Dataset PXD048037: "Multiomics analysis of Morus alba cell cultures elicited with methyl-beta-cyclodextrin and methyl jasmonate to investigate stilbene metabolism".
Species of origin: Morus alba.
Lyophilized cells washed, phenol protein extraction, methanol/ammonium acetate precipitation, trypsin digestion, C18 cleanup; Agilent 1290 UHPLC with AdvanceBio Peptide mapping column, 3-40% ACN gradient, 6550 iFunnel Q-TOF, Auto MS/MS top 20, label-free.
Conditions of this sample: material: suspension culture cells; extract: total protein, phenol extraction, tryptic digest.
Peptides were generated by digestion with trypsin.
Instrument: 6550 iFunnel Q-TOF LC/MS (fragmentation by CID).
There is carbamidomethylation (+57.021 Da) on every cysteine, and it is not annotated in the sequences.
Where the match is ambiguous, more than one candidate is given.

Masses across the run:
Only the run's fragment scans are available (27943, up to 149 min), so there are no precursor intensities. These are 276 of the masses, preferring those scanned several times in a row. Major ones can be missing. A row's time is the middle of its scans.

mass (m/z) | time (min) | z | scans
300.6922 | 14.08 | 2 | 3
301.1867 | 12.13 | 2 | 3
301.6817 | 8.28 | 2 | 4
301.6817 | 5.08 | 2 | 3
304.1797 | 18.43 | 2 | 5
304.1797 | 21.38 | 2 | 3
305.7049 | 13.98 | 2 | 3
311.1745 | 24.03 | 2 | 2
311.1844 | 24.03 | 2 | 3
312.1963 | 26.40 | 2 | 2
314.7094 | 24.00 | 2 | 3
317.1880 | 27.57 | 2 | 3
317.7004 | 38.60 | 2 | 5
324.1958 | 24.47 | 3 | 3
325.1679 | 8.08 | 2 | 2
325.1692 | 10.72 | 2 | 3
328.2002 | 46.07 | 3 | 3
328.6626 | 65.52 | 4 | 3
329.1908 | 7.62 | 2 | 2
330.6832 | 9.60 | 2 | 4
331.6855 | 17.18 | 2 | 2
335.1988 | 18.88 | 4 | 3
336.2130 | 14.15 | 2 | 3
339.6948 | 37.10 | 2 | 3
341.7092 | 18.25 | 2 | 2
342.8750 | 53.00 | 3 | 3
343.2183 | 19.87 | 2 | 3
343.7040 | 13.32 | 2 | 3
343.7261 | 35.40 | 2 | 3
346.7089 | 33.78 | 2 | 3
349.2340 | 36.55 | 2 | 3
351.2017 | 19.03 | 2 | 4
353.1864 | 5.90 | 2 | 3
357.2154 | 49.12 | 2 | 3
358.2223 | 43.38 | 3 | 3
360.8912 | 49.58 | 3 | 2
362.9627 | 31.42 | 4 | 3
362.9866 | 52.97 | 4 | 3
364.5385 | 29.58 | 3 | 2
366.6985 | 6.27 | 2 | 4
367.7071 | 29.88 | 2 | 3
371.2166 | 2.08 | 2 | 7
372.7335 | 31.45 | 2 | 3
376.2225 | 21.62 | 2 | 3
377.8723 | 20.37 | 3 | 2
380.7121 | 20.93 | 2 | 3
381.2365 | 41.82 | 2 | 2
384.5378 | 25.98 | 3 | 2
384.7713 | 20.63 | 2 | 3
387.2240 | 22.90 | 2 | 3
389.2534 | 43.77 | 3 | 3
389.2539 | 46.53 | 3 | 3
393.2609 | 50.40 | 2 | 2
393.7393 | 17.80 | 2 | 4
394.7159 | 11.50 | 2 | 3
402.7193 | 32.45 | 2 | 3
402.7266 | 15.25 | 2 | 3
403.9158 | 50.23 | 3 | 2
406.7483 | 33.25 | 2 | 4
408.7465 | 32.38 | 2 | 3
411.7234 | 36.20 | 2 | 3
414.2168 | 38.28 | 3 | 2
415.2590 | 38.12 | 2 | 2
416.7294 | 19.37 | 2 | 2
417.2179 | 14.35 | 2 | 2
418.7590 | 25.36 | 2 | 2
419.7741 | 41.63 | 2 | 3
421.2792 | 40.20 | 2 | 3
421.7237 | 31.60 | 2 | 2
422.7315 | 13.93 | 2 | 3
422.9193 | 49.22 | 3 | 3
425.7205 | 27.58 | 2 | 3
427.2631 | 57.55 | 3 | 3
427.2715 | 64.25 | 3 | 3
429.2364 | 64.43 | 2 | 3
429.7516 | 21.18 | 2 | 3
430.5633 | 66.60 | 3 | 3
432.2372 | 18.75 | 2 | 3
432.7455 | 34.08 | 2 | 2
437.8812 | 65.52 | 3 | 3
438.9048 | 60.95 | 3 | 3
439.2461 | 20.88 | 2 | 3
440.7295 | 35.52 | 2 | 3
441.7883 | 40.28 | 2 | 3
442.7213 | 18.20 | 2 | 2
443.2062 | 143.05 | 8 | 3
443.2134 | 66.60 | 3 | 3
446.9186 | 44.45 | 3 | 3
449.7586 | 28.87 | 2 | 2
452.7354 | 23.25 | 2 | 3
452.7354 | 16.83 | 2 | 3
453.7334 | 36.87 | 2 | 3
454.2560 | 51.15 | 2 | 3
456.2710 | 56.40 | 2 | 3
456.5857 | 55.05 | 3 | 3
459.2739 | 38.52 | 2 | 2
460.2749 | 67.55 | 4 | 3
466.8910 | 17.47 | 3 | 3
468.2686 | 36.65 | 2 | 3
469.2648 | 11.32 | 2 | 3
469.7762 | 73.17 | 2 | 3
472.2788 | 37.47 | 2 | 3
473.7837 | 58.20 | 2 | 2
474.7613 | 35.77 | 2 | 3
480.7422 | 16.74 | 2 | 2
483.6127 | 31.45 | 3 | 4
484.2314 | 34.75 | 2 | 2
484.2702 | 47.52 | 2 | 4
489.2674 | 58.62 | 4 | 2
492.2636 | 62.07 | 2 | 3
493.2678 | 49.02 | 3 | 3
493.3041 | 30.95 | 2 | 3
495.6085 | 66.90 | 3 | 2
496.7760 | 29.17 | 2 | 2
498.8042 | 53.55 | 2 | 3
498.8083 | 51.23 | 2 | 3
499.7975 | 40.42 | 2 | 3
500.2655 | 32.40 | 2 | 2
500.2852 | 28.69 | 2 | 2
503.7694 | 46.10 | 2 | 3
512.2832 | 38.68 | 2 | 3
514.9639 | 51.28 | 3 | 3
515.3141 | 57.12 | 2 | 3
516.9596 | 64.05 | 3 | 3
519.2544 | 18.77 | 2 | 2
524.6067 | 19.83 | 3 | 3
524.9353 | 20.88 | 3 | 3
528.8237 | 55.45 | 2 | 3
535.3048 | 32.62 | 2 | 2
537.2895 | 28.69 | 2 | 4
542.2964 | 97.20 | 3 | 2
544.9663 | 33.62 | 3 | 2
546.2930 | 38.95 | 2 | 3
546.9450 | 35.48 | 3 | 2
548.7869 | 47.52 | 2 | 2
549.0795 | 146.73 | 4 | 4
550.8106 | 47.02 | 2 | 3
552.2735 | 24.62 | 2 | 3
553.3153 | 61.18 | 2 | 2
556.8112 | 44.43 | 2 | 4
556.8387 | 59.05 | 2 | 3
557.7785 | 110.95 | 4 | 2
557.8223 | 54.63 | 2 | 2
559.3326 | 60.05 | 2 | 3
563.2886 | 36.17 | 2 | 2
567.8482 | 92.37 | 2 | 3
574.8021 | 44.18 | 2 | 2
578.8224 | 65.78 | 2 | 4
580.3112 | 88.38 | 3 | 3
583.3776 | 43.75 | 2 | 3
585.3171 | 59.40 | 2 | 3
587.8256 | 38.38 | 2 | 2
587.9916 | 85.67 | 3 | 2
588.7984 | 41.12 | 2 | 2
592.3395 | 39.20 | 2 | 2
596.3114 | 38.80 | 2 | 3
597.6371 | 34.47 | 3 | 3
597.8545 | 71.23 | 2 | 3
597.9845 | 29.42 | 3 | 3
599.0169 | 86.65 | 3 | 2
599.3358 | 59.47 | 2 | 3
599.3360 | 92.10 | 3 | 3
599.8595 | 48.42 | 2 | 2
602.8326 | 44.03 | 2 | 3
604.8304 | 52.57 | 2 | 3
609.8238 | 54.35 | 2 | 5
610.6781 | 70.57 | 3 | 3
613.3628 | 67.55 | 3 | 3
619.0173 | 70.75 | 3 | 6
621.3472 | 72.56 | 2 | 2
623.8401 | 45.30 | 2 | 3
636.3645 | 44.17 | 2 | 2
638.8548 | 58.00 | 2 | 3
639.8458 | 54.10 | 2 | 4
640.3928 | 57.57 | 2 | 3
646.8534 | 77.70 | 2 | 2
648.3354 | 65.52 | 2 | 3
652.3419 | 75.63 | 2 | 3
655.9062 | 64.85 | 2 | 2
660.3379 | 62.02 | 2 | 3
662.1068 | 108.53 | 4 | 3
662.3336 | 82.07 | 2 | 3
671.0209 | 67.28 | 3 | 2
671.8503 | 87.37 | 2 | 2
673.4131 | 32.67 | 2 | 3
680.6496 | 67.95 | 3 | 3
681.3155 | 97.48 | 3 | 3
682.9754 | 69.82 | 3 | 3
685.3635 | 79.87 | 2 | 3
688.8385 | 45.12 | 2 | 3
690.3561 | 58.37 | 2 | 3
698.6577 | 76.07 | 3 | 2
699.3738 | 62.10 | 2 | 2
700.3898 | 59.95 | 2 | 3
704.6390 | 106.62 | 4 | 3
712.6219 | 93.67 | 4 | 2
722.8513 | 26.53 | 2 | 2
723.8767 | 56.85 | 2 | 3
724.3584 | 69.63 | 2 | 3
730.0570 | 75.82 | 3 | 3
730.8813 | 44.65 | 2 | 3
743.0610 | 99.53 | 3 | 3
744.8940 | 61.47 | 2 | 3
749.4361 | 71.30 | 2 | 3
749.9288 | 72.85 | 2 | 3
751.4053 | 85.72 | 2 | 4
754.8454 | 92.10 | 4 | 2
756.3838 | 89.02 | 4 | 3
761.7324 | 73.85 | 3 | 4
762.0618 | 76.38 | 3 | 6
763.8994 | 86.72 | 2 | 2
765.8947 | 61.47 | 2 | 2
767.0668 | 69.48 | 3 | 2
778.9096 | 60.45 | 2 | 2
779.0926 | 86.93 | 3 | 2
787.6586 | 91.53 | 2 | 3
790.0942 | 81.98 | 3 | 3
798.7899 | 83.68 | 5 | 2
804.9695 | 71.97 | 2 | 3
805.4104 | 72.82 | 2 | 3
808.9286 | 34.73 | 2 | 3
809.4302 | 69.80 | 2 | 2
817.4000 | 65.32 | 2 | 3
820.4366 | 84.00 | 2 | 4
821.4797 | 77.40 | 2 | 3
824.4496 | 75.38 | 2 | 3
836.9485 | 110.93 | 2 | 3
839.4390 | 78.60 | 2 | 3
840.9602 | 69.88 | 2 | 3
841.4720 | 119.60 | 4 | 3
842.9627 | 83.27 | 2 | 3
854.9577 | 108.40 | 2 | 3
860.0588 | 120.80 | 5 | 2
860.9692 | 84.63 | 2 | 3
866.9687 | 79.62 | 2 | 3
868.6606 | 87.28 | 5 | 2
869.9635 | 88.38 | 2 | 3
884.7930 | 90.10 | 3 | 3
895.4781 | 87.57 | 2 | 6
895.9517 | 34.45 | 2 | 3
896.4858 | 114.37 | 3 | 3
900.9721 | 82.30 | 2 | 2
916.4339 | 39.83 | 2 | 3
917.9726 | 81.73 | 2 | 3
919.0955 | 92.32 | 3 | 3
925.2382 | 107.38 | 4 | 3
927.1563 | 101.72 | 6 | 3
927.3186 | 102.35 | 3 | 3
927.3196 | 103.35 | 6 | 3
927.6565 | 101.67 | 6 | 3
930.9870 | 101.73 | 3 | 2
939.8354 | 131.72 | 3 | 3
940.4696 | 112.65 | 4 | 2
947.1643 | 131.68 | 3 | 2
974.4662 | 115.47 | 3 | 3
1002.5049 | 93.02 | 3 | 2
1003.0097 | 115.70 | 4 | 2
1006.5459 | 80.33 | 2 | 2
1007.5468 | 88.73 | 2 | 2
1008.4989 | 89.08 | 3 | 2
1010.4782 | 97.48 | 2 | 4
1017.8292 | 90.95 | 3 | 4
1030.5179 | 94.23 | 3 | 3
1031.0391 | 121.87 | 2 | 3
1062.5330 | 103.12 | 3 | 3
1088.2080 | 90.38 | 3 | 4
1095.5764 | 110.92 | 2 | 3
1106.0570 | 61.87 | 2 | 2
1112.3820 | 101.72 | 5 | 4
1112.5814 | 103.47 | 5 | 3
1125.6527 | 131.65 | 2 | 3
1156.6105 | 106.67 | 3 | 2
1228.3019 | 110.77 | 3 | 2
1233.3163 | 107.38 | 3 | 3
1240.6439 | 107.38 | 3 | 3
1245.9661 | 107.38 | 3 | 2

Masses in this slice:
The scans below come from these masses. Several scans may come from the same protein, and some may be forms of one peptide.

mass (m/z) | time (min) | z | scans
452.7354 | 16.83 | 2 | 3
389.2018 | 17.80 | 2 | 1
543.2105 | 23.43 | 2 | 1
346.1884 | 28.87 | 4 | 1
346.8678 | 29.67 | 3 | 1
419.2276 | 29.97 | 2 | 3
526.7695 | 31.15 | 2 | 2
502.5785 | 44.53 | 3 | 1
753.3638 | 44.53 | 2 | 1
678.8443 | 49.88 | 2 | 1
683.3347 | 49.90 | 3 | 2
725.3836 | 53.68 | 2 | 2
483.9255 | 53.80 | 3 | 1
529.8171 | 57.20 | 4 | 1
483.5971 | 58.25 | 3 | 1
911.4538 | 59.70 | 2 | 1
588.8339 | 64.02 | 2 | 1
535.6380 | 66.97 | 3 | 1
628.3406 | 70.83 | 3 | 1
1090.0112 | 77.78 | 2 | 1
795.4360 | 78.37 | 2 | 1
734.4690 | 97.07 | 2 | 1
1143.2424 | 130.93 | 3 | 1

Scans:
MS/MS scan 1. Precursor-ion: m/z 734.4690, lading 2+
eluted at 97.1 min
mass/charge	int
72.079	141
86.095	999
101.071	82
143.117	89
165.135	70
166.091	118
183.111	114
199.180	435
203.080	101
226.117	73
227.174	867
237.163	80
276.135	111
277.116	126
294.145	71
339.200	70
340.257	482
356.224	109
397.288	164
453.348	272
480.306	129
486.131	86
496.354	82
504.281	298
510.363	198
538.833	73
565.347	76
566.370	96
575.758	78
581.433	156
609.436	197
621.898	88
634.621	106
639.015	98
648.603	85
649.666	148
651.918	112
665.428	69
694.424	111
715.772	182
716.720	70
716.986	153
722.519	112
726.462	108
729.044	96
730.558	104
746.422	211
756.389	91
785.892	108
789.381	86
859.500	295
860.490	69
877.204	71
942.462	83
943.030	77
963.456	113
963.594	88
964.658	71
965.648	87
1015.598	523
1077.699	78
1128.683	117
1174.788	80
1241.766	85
Peaks accounted for: immonium L/I (86.095) | b2 (227.174) | y9 (1015.598) | b3 (340.257) | a2 (199.180) | y4 (504.281) | y7 (859.500) | b4 (453.348) | y6 (746.422) | b5 (510.363) | b6 (609.436) | immonium V (72.079) | y2-NH3 (277.116) | y10 (1128.683) | b12(2+) (651.918) | b7 (722.519) | y2-H2O (276.135) | y11 (1241.766) | immonium Q (101.071) | b11 (1174.788) | y2 (294.145) | b9 (964.658)
Candidate peptides:
1. LILLGVINKPLQF | firm, 99%
Protein: Cinnamyl alcohol dehydrogenase (CAD1, A0A679C7U4, Morus alba)

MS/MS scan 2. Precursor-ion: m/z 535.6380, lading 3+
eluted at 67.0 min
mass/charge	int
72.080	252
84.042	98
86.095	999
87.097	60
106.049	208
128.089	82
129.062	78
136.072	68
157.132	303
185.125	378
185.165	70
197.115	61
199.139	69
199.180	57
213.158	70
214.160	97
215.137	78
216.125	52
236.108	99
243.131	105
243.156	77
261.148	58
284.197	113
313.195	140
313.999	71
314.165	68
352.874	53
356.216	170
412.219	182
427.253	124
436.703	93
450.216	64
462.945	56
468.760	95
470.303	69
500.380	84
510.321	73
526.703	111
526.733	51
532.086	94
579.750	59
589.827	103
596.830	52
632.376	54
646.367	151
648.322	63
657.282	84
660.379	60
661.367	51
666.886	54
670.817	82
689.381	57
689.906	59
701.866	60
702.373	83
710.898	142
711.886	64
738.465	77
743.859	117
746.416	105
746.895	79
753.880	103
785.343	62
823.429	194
Peaks accounted for: immonium L/I (86.095) | b2 (185.125) | a2 (157.132) | immonium V (72.080) | y7 (823.429) | y7(2+) (412.219) | ELI internal (356.216) | y11(2+) (646.367) | y12(2+) (710.898) | b4 (427.253) | y13(2+) (746.416) | y10(2+) (589.827) | y8(2+) (468.760) | y12-NH3(2+) (702.373) | b3 (314.165)
Candidate peptides:
1. IAELIELPVDHVEK | tentative, 40%
Protein: 26S proteasome non-ATPase regulatory subunit 11 (L484_020511, W9SB87, Morus notabilis), if the peptide is right

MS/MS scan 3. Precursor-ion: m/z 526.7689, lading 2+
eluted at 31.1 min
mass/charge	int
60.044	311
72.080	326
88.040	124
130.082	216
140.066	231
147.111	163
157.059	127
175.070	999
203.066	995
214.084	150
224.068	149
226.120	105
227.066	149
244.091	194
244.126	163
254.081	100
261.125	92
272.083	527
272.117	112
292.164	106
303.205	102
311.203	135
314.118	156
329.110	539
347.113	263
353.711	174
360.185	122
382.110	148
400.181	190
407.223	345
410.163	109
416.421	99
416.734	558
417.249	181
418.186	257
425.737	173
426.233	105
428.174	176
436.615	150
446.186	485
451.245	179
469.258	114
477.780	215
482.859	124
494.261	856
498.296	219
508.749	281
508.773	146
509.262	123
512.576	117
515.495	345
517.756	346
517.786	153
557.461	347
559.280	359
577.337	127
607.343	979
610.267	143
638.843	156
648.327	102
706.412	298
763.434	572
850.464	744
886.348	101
Peaks accounted for: a2 (175.070) | b2 (203.066) | y5 (607.343) | y4 (494.261) | y8 (850.464) | y7 (763.434) | y8-H2O(2+) (416.734) | b4-H2O (329.110) | b3-H2O (272.083) | b5 (446.186) | b6 (559.280) | precursor-H2O(2+) (517.756) | y3 (407.223) | immonium V (72.080) | immonium S (60.044) | y6 (706.412) | b4 (347.113) | b5-H2O (428.174) | y6(2+) (353.711) | y8(2+) (425.737) | y1 (147.111) | a1 (88.040) | y9(2+) (469.258) | y2-H2O (292.164) | PY internal (261.125)
Candidate peptides:
1. DSSGVLSPYK | firm, 99%
Protein: Cinnamyl alcohol dehydrogenase (CAD1, A0A679C7U4, Morus alba)

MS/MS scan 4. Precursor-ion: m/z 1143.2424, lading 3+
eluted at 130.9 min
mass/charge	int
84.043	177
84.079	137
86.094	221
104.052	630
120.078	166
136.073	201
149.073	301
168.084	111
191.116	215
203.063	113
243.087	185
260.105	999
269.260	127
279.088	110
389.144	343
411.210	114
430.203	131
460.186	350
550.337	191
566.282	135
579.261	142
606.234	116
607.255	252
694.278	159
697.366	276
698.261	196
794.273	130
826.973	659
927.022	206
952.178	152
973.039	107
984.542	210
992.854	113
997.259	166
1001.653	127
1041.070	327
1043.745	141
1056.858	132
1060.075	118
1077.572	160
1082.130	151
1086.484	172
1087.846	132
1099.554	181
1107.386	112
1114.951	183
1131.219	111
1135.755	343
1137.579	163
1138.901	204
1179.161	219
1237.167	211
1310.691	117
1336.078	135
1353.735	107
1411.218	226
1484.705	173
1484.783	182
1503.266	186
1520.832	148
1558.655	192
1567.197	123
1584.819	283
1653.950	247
Peaks accounted for: b2 (260.105) | y14(2+) (826.973) | immonium M (104.052) | b4 (460.186) | b3 (389.144) | y18(2+) (1041.070) | y27(2+) (1584.819) | b5 (607.255) | y24(2+) (1411.218) | immonium L/I (86.094) | y20(2+) (1179.161) | y17(2+) (984.542) | y16(2+) (927.022) | immonium Y (136.073) | b13-NH3 (1558.655) | y25(2+) (1484.783) | y28(3+) (1099.554) | immonium E-H2O (84.043) | b25(2+) (1484.705) | immonium F (120.078) | precursor-NH3(3+) (1137.579) | a5 (579.261) | immonium K-NH3 (84.079) | y23(2+) (1353.735)
Candidate peptides:
1. MQEAFDSFDYIIDTVPVFHPLEPYLSLLK | good, 90%
Protein: Cinnamyl alcohol dehydrogenase (CAD1, A0A679C7U4, Morus alba)

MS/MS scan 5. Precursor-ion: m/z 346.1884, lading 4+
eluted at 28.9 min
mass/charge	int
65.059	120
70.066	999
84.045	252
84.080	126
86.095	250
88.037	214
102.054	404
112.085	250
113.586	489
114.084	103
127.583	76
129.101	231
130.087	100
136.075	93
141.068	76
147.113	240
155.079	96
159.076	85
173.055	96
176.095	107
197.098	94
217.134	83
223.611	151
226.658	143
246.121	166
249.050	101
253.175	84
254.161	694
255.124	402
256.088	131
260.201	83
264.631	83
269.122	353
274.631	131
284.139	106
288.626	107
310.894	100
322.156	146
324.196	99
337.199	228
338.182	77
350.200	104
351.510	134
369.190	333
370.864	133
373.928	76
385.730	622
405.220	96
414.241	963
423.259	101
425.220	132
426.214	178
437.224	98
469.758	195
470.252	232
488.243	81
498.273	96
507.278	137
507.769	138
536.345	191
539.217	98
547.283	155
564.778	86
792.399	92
Peaks accounted for: immonium P (70.066) | y7(2+) (414.241) | b2 (254.161) | y6(2+) (385.730) | immonium E (102.054) | b5-H2O(2+) (269.122) | b3 (369.190) | immonium E-H2O (84.045) | immonium L/I (86.095) | y1 (147.113) | y8-NH3(2+) (470.252) | y1-H2O (129.101) | y5(2+) (337.199) | y8-H2O(2+) (469.758) | y4 (536.345) | b4 (426.214) | y9(2+) (507.278) | immonium K-NH3 (84.080) | b3-H2O(2+) (176.095) | y3 (423.259) | y1-NH3 (130.087) | DG internal (173.055) | y9-H2O(2+) (498.273) | immonium Y (136.075) | y10(2+) (564.778) | y2 (260.201) | b2(2+) (127.583)
Candidate peptides:
1. RPDGEGPHIYLK | firm, 99%
Protein: Tryptophan synthase (L484_017799, W9RBZ6, Morus notabilis)

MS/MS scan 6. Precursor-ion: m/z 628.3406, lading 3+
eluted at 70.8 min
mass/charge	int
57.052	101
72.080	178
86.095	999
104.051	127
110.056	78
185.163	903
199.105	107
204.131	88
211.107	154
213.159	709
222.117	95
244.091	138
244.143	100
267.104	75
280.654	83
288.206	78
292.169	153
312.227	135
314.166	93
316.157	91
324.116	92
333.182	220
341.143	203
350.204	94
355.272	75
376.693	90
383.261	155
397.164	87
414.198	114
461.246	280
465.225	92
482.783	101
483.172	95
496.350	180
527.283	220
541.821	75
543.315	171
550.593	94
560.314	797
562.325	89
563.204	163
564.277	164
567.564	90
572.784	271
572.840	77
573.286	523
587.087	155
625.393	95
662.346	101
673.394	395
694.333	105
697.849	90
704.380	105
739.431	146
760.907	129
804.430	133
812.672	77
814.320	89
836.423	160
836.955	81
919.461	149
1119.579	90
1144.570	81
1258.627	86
Peaks accounted for: immonium L/I (86.095) | a2 (185.163) | y5 (560.314) | b2 (213.159) | y6 (673.394) | y4 (461.246) | y10(2+) (572.784) | y3 (333.182) | ENP internal (341.143) | b5 (496.350) | immonium V (72.080) | y10-NH3(2+) (564.277) | b4 (383.261) | y8 (919.461) | b7 (739.431) | EN internal (244.091) | b3 (312.227) | y7 (804.430) | immonium M (104.051) | y12(2+) (694.333) | b6 (625.393) | y4-H2O(2+) (222.117) | y3-NH3 (316.157) | y11 (1258.627) | y10 (1144.570)
Candidate peptides:
1. VIVAIENPQDMIVQSAR | firm, 99%
Protein: a variant or close relative of Small ribosomal subunit protein uS2 (L484_003583, W9RF52, Morus notabilis)

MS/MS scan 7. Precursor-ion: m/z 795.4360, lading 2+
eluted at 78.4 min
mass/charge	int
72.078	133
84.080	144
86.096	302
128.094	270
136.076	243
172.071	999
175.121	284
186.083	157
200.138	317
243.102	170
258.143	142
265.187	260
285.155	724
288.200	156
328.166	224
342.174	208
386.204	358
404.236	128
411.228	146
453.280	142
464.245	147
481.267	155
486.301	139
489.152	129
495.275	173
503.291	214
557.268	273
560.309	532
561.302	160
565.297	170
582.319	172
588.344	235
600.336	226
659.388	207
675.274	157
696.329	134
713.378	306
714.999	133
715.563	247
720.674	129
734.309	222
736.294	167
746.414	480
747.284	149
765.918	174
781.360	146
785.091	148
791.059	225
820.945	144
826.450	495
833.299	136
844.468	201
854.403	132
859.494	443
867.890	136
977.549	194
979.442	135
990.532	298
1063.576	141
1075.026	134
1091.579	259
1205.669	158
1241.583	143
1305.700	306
Peaks accounted for: b2 (172.071) | b3 (285.155) | y6 (560.309) | b8-H2O (826.450) | y8 (746.414) | y9 (859.494) | b4 (386.204) | b7-H2O (713.378) | y13 (1305.700) | immonium L/I (86.096) | y10 (990.532) | y1 (175.121) | y11 (1091.579) | b6 (600.336) | y5 (503.291) | y7 (659.388) | b8 (844.468) | b6-H2O (582.319) | y2 (288.200) | b5-H2O (481.267) | VGT internal (258.143) | immonium V (72.078)
Candidate peptides:
1. NGLTLTMLSVGTGGIR | firm, 99%
Protein: Single-stranded DNA-binding protein (L484_022283, W9SGS7, Morus notabilis)

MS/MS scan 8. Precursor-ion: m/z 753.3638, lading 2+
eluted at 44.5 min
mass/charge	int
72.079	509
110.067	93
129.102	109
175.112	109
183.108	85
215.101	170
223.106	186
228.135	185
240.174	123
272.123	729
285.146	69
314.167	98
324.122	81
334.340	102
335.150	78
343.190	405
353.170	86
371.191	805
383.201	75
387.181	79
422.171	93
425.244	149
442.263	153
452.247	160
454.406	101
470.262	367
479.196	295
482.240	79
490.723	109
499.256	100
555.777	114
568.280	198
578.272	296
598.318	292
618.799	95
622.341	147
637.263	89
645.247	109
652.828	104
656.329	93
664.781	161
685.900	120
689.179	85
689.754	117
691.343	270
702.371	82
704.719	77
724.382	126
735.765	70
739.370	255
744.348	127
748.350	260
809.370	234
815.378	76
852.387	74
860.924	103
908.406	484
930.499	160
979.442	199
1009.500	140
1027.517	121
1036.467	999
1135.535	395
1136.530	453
Peaks accounted for: y10 (1036.467) | b4 (371.191) | b3 (272.123) | immonium V (72.079) | y8 (908.406) | y11 isotope (1136.530) | y11 (1135.535) | b5 (470.262) | y5 (578.272) | y4 (479.196) | b7 (598.318) | y6 (691.343) | y9 (979.442) | y11(2+) (568.280) | VGA internal (228.135) | DV internal (215.101) | b5-H2O (452.247) | a5 (442.263) | b11-H2O (1009.500) | precursor-H2O(2+) (744.348) | b11 (1027.517) | a2 (129.102) | y2 (335.150) | b9 (815.378)
Candidate peptides:
1. VGDVVGAGCLVGSCR | firm, 99%
Protein: Cinnamyl alcohol dehydrogenase (CAD1, A0A679C7U4, Morus alba)

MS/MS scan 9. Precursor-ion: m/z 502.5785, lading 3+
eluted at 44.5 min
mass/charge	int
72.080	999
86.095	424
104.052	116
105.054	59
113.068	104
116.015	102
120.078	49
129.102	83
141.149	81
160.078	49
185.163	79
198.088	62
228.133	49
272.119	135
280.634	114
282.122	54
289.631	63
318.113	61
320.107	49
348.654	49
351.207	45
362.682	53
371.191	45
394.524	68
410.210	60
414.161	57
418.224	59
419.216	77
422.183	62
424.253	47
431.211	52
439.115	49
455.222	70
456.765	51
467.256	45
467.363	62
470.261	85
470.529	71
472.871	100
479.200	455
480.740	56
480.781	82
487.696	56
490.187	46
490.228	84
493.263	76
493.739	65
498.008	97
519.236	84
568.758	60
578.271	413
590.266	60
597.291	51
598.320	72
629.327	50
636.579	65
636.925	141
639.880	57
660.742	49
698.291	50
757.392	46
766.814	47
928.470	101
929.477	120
Same neutral mass as scan 8, at another charge and at about the same time. Shared peaks include that scan's b3, b4, b5, b7, y4 and y5.
Peaks accounted for: immonium V (72.080) | y4 (479.200) | immonium L/I (86.095) | y5 (578.271) | b3 (272.119) | y5-H2O(2+) (280.634) | b10 (928.470) | b5 (470.261) | y9(2+) (490.228) | a2 (129.102) | b7 (598.320) | y3 (422.183) | VGA internal (228.133) | b4 (371.191)
Candidate peptides:
1. VGDVVGAGCLVGSCR | firm, 99%
Protein: Cinnamyl alcohol dehydrogenase (CAD1, A0A679C7U4, Morus alba)

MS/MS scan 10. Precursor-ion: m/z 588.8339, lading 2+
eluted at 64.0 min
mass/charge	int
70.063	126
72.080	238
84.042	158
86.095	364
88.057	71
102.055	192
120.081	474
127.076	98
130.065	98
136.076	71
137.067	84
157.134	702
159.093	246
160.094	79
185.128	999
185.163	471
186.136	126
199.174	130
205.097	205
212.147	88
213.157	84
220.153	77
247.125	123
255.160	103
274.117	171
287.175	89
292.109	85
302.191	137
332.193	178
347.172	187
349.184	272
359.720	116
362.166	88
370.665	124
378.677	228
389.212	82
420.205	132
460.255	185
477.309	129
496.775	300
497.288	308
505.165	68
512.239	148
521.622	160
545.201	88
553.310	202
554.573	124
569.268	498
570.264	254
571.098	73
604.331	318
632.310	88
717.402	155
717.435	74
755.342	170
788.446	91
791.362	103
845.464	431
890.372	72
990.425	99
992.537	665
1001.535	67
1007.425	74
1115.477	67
Peaks accounted for: b2 (185.128) | a2 (157.134) | y10 (992.537) | immonium F (120.081) | y9 (845.464) | immonium L/I (86.095) | y6 (604.331) | y10(2+) (496.775) | FG internal (205.097) | y11(2+) (553.310) | b5 (460.255) | b3 (332.193) | y7 (717.402) | y4 (420.205) | y8 (788.446) | y3-H2O (287.175) | b4 (389.212)
Candidate peptides:
1. AIFGAIALDTGK | firm, 99%
Protein: Ribonuclease 3 (L484_002122, W9S4W8, Morus notabilis)

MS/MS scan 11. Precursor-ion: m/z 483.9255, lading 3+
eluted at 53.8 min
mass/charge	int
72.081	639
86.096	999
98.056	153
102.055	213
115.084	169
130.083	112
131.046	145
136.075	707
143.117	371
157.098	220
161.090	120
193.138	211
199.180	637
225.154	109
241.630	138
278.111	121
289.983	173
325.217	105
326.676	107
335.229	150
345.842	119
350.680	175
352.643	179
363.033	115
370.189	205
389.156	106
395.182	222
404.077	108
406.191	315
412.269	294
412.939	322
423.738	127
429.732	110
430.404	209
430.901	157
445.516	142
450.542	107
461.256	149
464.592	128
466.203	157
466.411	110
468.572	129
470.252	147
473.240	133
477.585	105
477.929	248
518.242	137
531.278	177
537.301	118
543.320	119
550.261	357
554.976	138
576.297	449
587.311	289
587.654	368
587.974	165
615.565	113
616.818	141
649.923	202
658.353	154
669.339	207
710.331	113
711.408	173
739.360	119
Peaks accounted for: immonium L/I (86.096) | immonium Y (136.075) | immonium V (72.081) | a2 (199.180) | y6 (576.297) | y4 (406.191) | immonium E (102.055) | y7(2+) (370.189) | b8 (711.408) | GYG internal (278.111) | y7 (739.360)
Candidate peptides:
1. LIGVEAAGYGLDSGK | tentative, 60%
Protein: Tryptophan synthase (L484_017799, W9RBZ6, Morus notabilis), if the peptide is right

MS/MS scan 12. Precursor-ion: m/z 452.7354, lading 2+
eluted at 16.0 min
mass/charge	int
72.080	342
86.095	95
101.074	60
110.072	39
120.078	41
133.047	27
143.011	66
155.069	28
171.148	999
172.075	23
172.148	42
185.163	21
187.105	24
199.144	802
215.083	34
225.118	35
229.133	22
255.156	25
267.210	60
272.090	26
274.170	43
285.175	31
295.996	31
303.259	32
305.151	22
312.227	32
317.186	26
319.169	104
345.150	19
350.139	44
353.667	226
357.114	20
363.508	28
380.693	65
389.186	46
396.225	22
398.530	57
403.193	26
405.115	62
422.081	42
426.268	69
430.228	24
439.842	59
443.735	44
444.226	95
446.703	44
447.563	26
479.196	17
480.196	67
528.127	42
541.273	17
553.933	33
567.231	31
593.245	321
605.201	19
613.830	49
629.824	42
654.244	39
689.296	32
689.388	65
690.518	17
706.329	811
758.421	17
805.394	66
Peaks accounted for: a2 (171.148) | y6 (706.329) | b2 (199.144) | immonium V (72.080) | y5 (593.245) | y6(2+) (353.667) | y3 (319.169) | immonium L/I (86.095) | precursor-NH3(2+) (444.226) | b4 (426.268) | y7 (805.394) | precursor-H2O(2+) (443.735) | b3 (312.227) | y6-NH3 (689.296) | y6-NH3(2+) (345.150) | y4 (479.196)
Candidate peptides:
1. VVLNCSGR | firm, 98%
Protein: Tryptophan synthase (L484_017799, W9RBZ6, Morus notabilis)

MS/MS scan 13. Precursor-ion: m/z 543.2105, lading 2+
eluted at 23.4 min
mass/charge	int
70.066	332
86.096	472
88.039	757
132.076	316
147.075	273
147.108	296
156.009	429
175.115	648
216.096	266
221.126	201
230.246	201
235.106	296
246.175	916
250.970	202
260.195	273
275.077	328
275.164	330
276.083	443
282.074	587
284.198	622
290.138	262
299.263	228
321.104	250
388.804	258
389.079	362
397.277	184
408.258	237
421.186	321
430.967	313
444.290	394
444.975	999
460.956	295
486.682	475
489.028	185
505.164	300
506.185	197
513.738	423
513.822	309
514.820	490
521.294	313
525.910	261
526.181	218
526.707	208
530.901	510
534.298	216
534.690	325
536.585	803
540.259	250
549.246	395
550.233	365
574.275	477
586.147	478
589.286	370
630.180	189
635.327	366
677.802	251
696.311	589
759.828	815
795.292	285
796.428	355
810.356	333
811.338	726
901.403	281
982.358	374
Peaks accounted for: immonium D (88.039) | y6 (811.338) | y5 (696.311) | y4 (549.246) | b2 (275.077) | precursor-NH3(2+) (534.690) | y3 (421.186)
Candidate peptides:
1. NCDFQMDR | good, 90%
Protein: a variant or close relative of Small ribosomal subunit protein uS2 (L484_003583, W9RF52, Morus notabilis)

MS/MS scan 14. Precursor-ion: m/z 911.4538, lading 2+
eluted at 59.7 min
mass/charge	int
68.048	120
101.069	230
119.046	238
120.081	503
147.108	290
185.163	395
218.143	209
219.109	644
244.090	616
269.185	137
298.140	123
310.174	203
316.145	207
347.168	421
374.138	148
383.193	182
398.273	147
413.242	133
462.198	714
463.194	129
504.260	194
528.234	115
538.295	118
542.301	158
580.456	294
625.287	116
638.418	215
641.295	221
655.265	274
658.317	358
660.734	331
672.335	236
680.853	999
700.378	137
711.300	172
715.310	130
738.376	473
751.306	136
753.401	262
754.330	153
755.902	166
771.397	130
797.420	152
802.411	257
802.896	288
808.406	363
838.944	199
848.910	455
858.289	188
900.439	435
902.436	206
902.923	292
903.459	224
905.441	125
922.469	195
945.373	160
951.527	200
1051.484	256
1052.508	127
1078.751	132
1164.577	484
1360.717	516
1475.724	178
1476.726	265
Peaks accounted for: y13(2+) (680.853) | b4 (462.198) | b2 (219.109) | QD internal (244.090) | y13 (1360.717) | immonium F (120.081) | y11 (1164.577) | y14(2+) (738.376) | b8 (900.439) | b3 (347.168) | y8 (808.406) | b6 (658.317) | precursor-NH3(2+) (902.923) | y14 isotope (1476.726) | b7-H2O (753.401) | y15(2+) (802.411) | y10 (1051.484) | y13-NH3(2+) (672.335) | immonium Q (101.069) | b6-NH3 (641.295) | precursor-H2O(2+) (902.436) | y2 (310.174) | y9 (922.469) | y14 (1475.724) | b7 (771.397) | y9-NH3 (905.441)
Candidate peptides:
1. AFQDPVLENGVDAGVYK | firm, 99%
Protein: Single-stranded DNA-binding protein (L484_022283, W9SGS7, Morus notabilis)

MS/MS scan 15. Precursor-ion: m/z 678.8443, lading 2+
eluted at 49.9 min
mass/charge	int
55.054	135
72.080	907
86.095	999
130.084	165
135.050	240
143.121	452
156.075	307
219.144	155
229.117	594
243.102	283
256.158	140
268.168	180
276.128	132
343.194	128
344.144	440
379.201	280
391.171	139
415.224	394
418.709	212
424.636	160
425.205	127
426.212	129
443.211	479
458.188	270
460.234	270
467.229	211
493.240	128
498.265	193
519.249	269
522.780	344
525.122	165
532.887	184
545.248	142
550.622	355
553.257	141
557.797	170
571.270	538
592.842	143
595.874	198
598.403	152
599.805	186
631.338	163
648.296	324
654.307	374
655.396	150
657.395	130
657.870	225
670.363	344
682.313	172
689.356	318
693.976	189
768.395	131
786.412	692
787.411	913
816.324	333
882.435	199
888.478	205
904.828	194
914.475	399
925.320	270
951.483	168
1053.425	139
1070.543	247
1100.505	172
Peaks accounted for: immonium L/I (86.095) | immonium V (72.080) | y7 (786.412) | b2 (229.117) | b5 (571.270) | b4 (443.211) | b3 (344.144) | y8 (914.475) | y6 (689.356) | y1 (156.075) | DDVQ internal (458.188) | y4 (519.249) | y9-H2O(2+) (498.265) | PGIYSI internal (631.338) | b5-H2O (553.257) | y7-H2O (768.395) | b4-H2O (425.205)
Candidate peptides:
1. LDDVQPGIYSIH | firm, 99%
Protein: Kynurenine formamidase (L484_027457, W9S644, Morus notabilis)

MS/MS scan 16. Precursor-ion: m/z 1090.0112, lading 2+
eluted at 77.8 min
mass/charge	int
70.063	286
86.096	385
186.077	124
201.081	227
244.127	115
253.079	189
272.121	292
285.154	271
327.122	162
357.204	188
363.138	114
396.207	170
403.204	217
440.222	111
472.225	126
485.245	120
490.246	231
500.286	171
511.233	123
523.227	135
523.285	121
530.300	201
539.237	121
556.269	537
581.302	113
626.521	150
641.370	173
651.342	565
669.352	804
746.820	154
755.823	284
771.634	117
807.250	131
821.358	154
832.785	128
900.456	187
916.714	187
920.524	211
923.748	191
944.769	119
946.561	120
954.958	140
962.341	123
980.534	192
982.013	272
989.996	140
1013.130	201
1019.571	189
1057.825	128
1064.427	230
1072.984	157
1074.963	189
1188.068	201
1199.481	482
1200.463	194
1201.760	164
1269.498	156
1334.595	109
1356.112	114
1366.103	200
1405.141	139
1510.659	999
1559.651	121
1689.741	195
Peaks accounted for: y13 (1510.659) | b7 (669.352) | b7-H2O (651.342) | b6 (556.269) | y10 (1199.481) | immonium L/I (86.096) | b3 (272.121) | immonium P (70.063) | y13(2+) (755.823) | LGN internal (285.154) | y4 (490.246) | y3 (403.204) | b16 (1689.741) | b10 (980.534) | y7 (821.358) | y13-H2O(2+) (746.820) | y4-H2O (472.225) | b6-NH3 (539.237) | a3 (244.127)
Candidate peptides:
1. EAALGNIPTIAFCDTDSPMR | good, 90%
Protein: Small ribosomal subunit protein uS2 (L484_003583, W9RF52, Morus notabilis)

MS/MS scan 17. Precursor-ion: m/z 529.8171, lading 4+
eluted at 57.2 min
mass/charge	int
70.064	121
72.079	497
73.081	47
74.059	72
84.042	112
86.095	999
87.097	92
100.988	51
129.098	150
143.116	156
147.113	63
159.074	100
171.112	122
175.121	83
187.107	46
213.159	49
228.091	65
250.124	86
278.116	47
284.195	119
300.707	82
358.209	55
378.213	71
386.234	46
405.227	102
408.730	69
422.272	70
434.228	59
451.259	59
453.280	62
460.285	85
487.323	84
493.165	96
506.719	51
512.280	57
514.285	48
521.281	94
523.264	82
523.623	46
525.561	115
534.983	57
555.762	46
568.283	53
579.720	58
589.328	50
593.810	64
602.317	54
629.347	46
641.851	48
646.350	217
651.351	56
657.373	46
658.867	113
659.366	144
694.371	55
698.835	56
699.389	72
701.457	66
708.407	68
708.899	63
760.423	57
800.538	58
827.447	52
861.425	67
Peaks accounted for: immonium L/I (86.095) | immonium V (72.079) | GL-CO internal (143.116) | b13(2+) isotope (659.366) | GL internal (171.112) | immonium P (70.064) | precursor-NH3(4+) (525.561) | b13(2+) (658.867) | immonium L/I isotope (87.097) | y4 (487.323) | y5(2+) (300.707) | y1(2+) (74.059) | b14-H2O(2+) (699.389) | b4 (422.272) | b14(2+) (708.407) | y6 (701.457) | y1 (147.113) | LNKP internal (453.280) | y7 (800.538) | b8-NH3 (760.423)
Candidate peptides:
1. KPPVGQGLNKPAEVTLLNIK | speculative, 30%
Protein: Nucleoporin autopeptidase (L484_011825, W9SV07, Morus notabilis), if the peptide is right

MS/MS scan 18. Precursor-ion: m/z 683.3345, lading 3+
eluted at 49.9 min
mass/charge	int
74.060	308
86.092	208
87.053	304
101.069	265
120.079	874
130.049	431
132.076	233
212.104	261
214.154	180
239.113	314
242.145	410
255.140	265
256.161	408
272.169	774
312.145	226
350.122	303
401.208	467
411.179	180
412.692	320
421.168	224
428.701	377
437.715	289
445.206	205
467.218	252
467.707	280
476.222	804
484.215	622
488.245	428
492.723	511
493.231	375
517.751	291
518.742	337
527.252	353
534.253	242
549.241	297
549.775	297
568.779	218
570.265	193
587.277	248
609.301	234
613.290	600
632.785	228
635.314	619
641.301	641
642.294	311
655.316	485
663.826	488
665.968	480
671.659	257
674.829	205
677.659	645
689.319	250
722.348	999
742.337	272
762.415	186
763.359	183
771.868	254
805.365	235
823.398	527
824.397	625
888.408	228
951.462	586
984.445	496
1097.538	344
Peaks accounted for: y6 (722.348) | immonium F (120.079) | y8(2+) (476.222) | y2 (272.169) | precursor-NH3(3+) (677.659) | b6 (641.301) | b15(2+) (824.397) | b9-NH3(2+) (484.215) | y5 (635.314) | b11(2+) (613.290) | y8 (951.462) | y7 (823.398) | b9(2+) (492.723) | b9 (984.445) | b12(2+) (663.826) | b12-NH3(2+) (655.316) | y3 (401.208) | y4 (488.245) | b8(2+) (428.701) | b10 (1097.538) | b2 (239.113) | immonium T (74.060) | b14-H2O(2+) (771.868) | y8-H2O(2+) (467.218) | b6-H2O(2+) (312.145)
Candidate peptides:
1. HTPGTFTNQLQTSFSEPR | firm, 99%
Protein: a variant or close relative of Small ribosomal subunit protein uS2 (L484_003583, W9RF52, Morus notabilis)

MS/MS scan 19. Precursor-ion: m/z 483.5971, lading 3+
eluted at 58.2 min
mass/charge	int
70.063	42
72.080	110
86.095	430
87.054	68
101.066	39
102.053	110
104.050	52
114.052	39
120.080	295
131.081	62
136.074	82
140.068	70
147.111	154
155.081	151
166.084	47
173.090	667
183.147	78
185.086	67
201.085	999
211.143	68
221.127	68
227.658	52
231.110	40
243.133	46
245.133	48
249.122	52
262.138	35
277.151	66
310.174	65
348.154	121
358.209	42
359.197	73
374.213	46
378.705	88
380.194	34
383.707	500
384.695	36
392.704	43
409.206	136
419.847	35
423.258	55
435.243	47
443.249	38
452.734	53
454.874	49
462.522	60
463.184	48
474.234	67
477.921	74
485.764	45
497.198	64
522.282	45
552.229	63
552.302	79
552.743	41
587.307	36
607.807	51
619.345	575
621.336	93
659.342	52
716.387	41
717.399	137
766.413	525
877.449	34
Peaks accounted for: immonium L/I (86.095) | y1 (147.111) | immonium E (102.053) | b5 (621.336) | immonium Y (136.074) | y4 (552.302) | precursor-NH3(3+) (477.921) | y2 (310.174) | y3 (423.258) | y10-H2O(2+) (659.342) | b2 (243.133) | b6(2+) (392.704) | b3 (380.194)
Candidate peptides:
1. LEHLQYLELYK | firm, 99%
Protein: Uncharacterized protein (L484_022519, W9R523, Morus notabilis)
Probably co-isolated: AEFPIFDK [z=2] - b2 (201.085) | y2 (262.138) | b3 (348.154) | y3 (409.206) | y5 (619.345) | y6 (766.413)

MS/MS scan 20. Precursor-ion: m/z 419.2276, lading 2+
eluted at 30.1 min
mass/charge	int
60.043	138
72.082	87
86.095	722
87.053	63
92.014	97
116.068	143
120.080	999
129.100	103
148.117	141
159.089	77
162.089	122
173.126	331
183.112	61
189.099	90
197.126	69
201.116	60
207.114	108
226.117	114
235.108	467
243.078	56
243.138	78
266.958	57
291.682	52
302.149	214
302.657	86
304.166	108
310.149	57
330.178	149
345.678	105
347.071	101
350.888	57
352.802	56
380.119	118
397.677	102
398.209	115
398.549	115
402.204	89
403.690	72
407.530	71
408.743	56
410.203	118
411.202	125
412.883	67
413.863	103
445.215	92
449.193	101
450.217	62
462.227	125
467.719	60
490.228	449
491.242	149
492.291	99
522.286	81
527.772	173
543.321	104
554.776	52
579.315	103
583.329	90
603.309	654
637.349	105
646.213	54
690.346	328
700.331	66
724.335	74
Peaks accounted for: -
Candidate peptides: none found

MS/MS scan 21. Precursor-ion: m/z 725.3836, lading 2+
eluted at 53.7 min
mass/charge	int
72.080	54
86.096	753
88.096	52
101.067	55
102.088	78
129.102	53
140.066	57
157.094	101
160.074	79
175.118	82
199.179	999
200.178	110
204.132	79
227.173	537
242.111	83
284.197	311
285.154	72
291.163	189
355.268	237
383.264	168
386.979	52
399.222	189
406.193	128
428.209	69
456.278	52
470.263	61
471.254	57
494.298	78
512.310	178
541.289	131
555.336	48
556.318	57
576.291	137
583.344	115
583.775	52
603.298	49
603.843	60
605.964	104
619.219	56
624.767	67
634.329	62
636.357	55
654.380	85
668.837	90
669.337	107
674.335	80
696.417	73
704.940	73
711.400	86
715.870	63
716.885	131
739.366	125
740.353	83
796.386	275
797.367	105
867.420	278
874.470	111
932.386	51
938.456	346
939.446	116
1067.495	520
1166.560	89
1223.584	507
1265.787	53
Peaks accounted for: a2 (199.179) | immonium L/I (86.096) | b2 (227.173) | y11 (1067.495) | y13 (1223.584) | y10 (938.456) | b3 (284.197) | y9 (867.420) | y8 (796.386) | a4 (355.268) | y3 (291.163) | IGVE internal (399.222) | b5 (512.310) | b4 (383.264) | y6 (576.291) | y4 (406.193) | y7 (739.366) | b6 (583.344) | b9 (874.470) | y14(2+) isotope (669.337) | y14(2+) (668.837) | y12 (1166.560) | b8 (711.400) | b7 (654.380) | y2 (204.132) | b5-H2O (494.298) | immonium V (72.080) | y1-H2O (129.102) | y13-H2O(2+) (603.298)
Candidate peptides:
1. LIGVEAAGYGLDSGK | firm, 99%
Protein: Tryptophan synthase (L484_017799, W9RBZ6, Morus notabilis)

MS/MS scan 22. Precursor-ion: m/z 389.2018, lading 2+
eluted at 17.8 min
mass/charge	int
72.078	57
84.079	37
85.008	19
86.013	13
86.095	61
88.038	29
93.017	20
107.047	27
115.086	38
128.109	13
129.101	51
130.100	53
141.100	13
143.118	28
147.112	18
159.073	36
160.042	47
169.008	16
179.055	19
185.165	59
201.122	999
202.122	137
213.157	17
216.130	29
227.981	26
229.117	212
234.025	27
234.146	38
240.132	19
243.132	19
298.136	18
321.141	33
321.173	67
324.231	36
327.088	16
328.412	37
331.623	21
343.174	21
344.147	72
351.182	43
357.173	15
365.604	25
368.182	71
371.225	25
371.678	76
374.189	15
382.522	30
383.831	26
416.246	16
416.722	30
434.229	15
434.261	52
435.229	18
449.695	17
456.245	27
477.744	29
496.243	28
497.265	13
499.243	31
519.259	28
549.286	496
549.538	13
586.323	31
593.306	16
Peaks accounted for: a2 (201.122) | y5 (549.286) | b2 (229.117) | b3 (344.147) | y3 (321.173) | immonium L/I (86.095) | y4 (434.261) | y1-H2O (129.101) | y2 (234.146) | immonium K-NH3 (84.079) | a1 (88.038) | y1 (147.112) | y4-H2O (416.246)
Candidate peptides:
1. DIDISSK | good, 95%
Protein: Ribonuclease 3 (L484_002122, W9S4W8, Morus notabilis)

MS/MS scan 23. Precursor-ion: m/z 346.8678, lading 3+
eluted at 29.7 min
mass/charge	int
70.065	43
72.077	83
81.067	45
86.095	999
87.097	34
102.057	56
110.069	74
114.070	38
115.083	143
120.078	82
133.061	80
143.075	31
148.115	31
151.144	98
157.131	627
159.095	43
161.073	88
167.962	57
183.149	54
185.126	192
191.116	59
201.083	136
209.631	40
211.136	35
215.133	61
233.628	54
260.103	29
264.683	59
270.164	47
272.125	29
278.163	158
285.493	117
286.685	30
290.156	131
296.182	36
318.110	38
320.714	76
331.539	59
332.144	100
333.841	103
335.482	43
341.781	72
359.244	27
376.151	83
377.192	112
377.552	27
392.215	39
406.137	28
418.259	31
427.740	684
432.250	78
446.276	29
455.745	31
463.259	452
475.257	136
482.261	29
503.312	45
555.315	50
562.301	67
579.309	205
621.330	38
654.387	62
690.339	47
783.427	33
Peaks accounted for: immonium L/I (86.095) | y8(2+) (427.740) | a2 (157.131) | y9(2+) (463.259) | b2 (185.126) | y5(2+) (278.163) | AE internal (201.083) | y8(3+) (285.493) | immonium V (72.077) | immonium H (110.069) | y6 (654.387) | y5 (555.315) | y4(2+) (209.631) | y7(2+) (392.215) | b6 (621.330) | y7 (783.427) | y4 (418.259)
Candidate peptides:
1. LAAEVHLGTK | good, 90%
Protein: Small ribosomal subunit protein uS2 (L484_003583, W9RF52, Morus notabilis)

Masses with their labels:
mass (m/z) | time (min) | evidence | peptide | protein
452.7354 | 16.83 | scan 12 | VVLNCSGR | Tryptophan synthase (W9RBZ6)
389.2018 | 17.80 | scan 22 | DIDISSK | Ribonuclease 3 (W9S4W8)
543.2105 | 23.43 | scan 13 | NCDFQMDR | a variant or close relative of Small ribosomal subunit protein uS2 (W9RF52)
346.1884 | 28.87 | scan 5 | RPDGEGPHIYLK | Tryptophan synthase (W9RBZ6)
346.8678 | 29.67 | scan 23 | LAAEVHLGTK | Small ribosomal subunit protein uS2 (W9RF52)
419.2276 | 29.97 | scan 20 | unassigned | -
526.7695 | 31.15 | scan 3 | DSSGVLSPYK | CAD1
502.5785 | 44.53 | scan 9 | VGDVVGAGCLVGSCR | CAD1
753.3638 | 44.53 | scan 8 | VGDVVGAGCLVGSCR | CAD1
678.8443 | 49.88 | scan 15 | LDDVQPGIYSIH | Kynurenine formamidase (W9S644)
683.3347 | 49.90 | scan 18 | HTPGTFTNQLQTSFSEPR | a variant or close relative of Small ribosomal subunit protein uS2 (W9RF52)
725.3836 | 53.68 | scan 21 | LIGVEAAGYGLDSGK | Tryptophan synthase (W9RBZ6)
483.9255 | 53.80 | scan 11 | LIGVEAAGYGLDSGK (uncertain) | Tryptophan synthase (W9RBZ6), if the peptide is right
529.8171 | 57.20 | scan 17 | KPPVGQGLNKPAEVTLLNIK (only a guess) | Nucleoporin autopeptidase (W9SV07), if the peptide is right
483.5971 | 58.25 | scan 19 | LEHLQYLELYK | Uncharacterized protein (W9R523)
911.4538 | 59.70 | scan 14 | AFQDPVLENGVDAGVYK | Single-stranded DNA-binding protein (W9SGS7)
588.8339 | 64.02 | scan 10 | AIFGAIALDTGK | Ribonuclease 3 (W9S4W8)
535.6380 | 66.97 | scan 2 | IAELIELPVDHVEK (only a guess) | 26S proteasome non-ATPase regulatory subunit 11 (W9SB87), if the peptide is right
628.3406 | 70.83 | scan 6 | VIVAIENPQDMIVQSAR | a variant or close relative of Small ribosomal subunit protein uS2 (W9RF52)
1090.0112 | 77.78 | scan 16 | EAALGNIPTIAFCDTDSPMR | Small ribosomal subunit protein uS2 (W9RF52)
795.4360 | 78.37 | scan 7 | NGLTLTMLSVGTGGIR | Single-stranded DNA-binding protein (W9SGS7)
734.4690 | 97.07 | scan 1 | LILLGVINKPLQF | CAD1
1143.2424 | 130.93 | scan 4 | MQEAFDSFDYIIDTVPVFHPLEPYLSLLK | CAD1

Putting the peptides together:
- Scans 1, 3, 4, 8 and 9: 4 peptides of Cinnamyl alcohol dehydrogenase (CAD1, A0A679C7U4, Morus alba). These scans cover residues 17-26, 87-101, 238-266 and 271-283 of its 357 residues.
- Scans 5, 12 and 21: 3 peptides of Tryptophan synthase (L484_017799, W9RBZ6, Morus notabilis). These scans cover residues 143-154, 330-344 and 449-456 of its 552 residues. Scan 11 may belong here too.
- Scans 6, 13, 16, 18 and 23: 5 peptides of Small ribosomal subunit protein uS2 (L484_003583, W9RF52, Morus notabilis) or of its close relatives.
- Scans 7 and 14: 2 peptides of Single-stranded DNA-binding protein (L484_022283, W9SGS7, Morus notabilis). These scans cover residues 74-90 and 108-123 of its 226 residues.
- Scans 10 and 22: 2 peptides of Ribonuclease 3 (L484_002122, W9S4W8, Morus notabilis). These scans cover residues 100-106 and 155-166 of its 188 residues.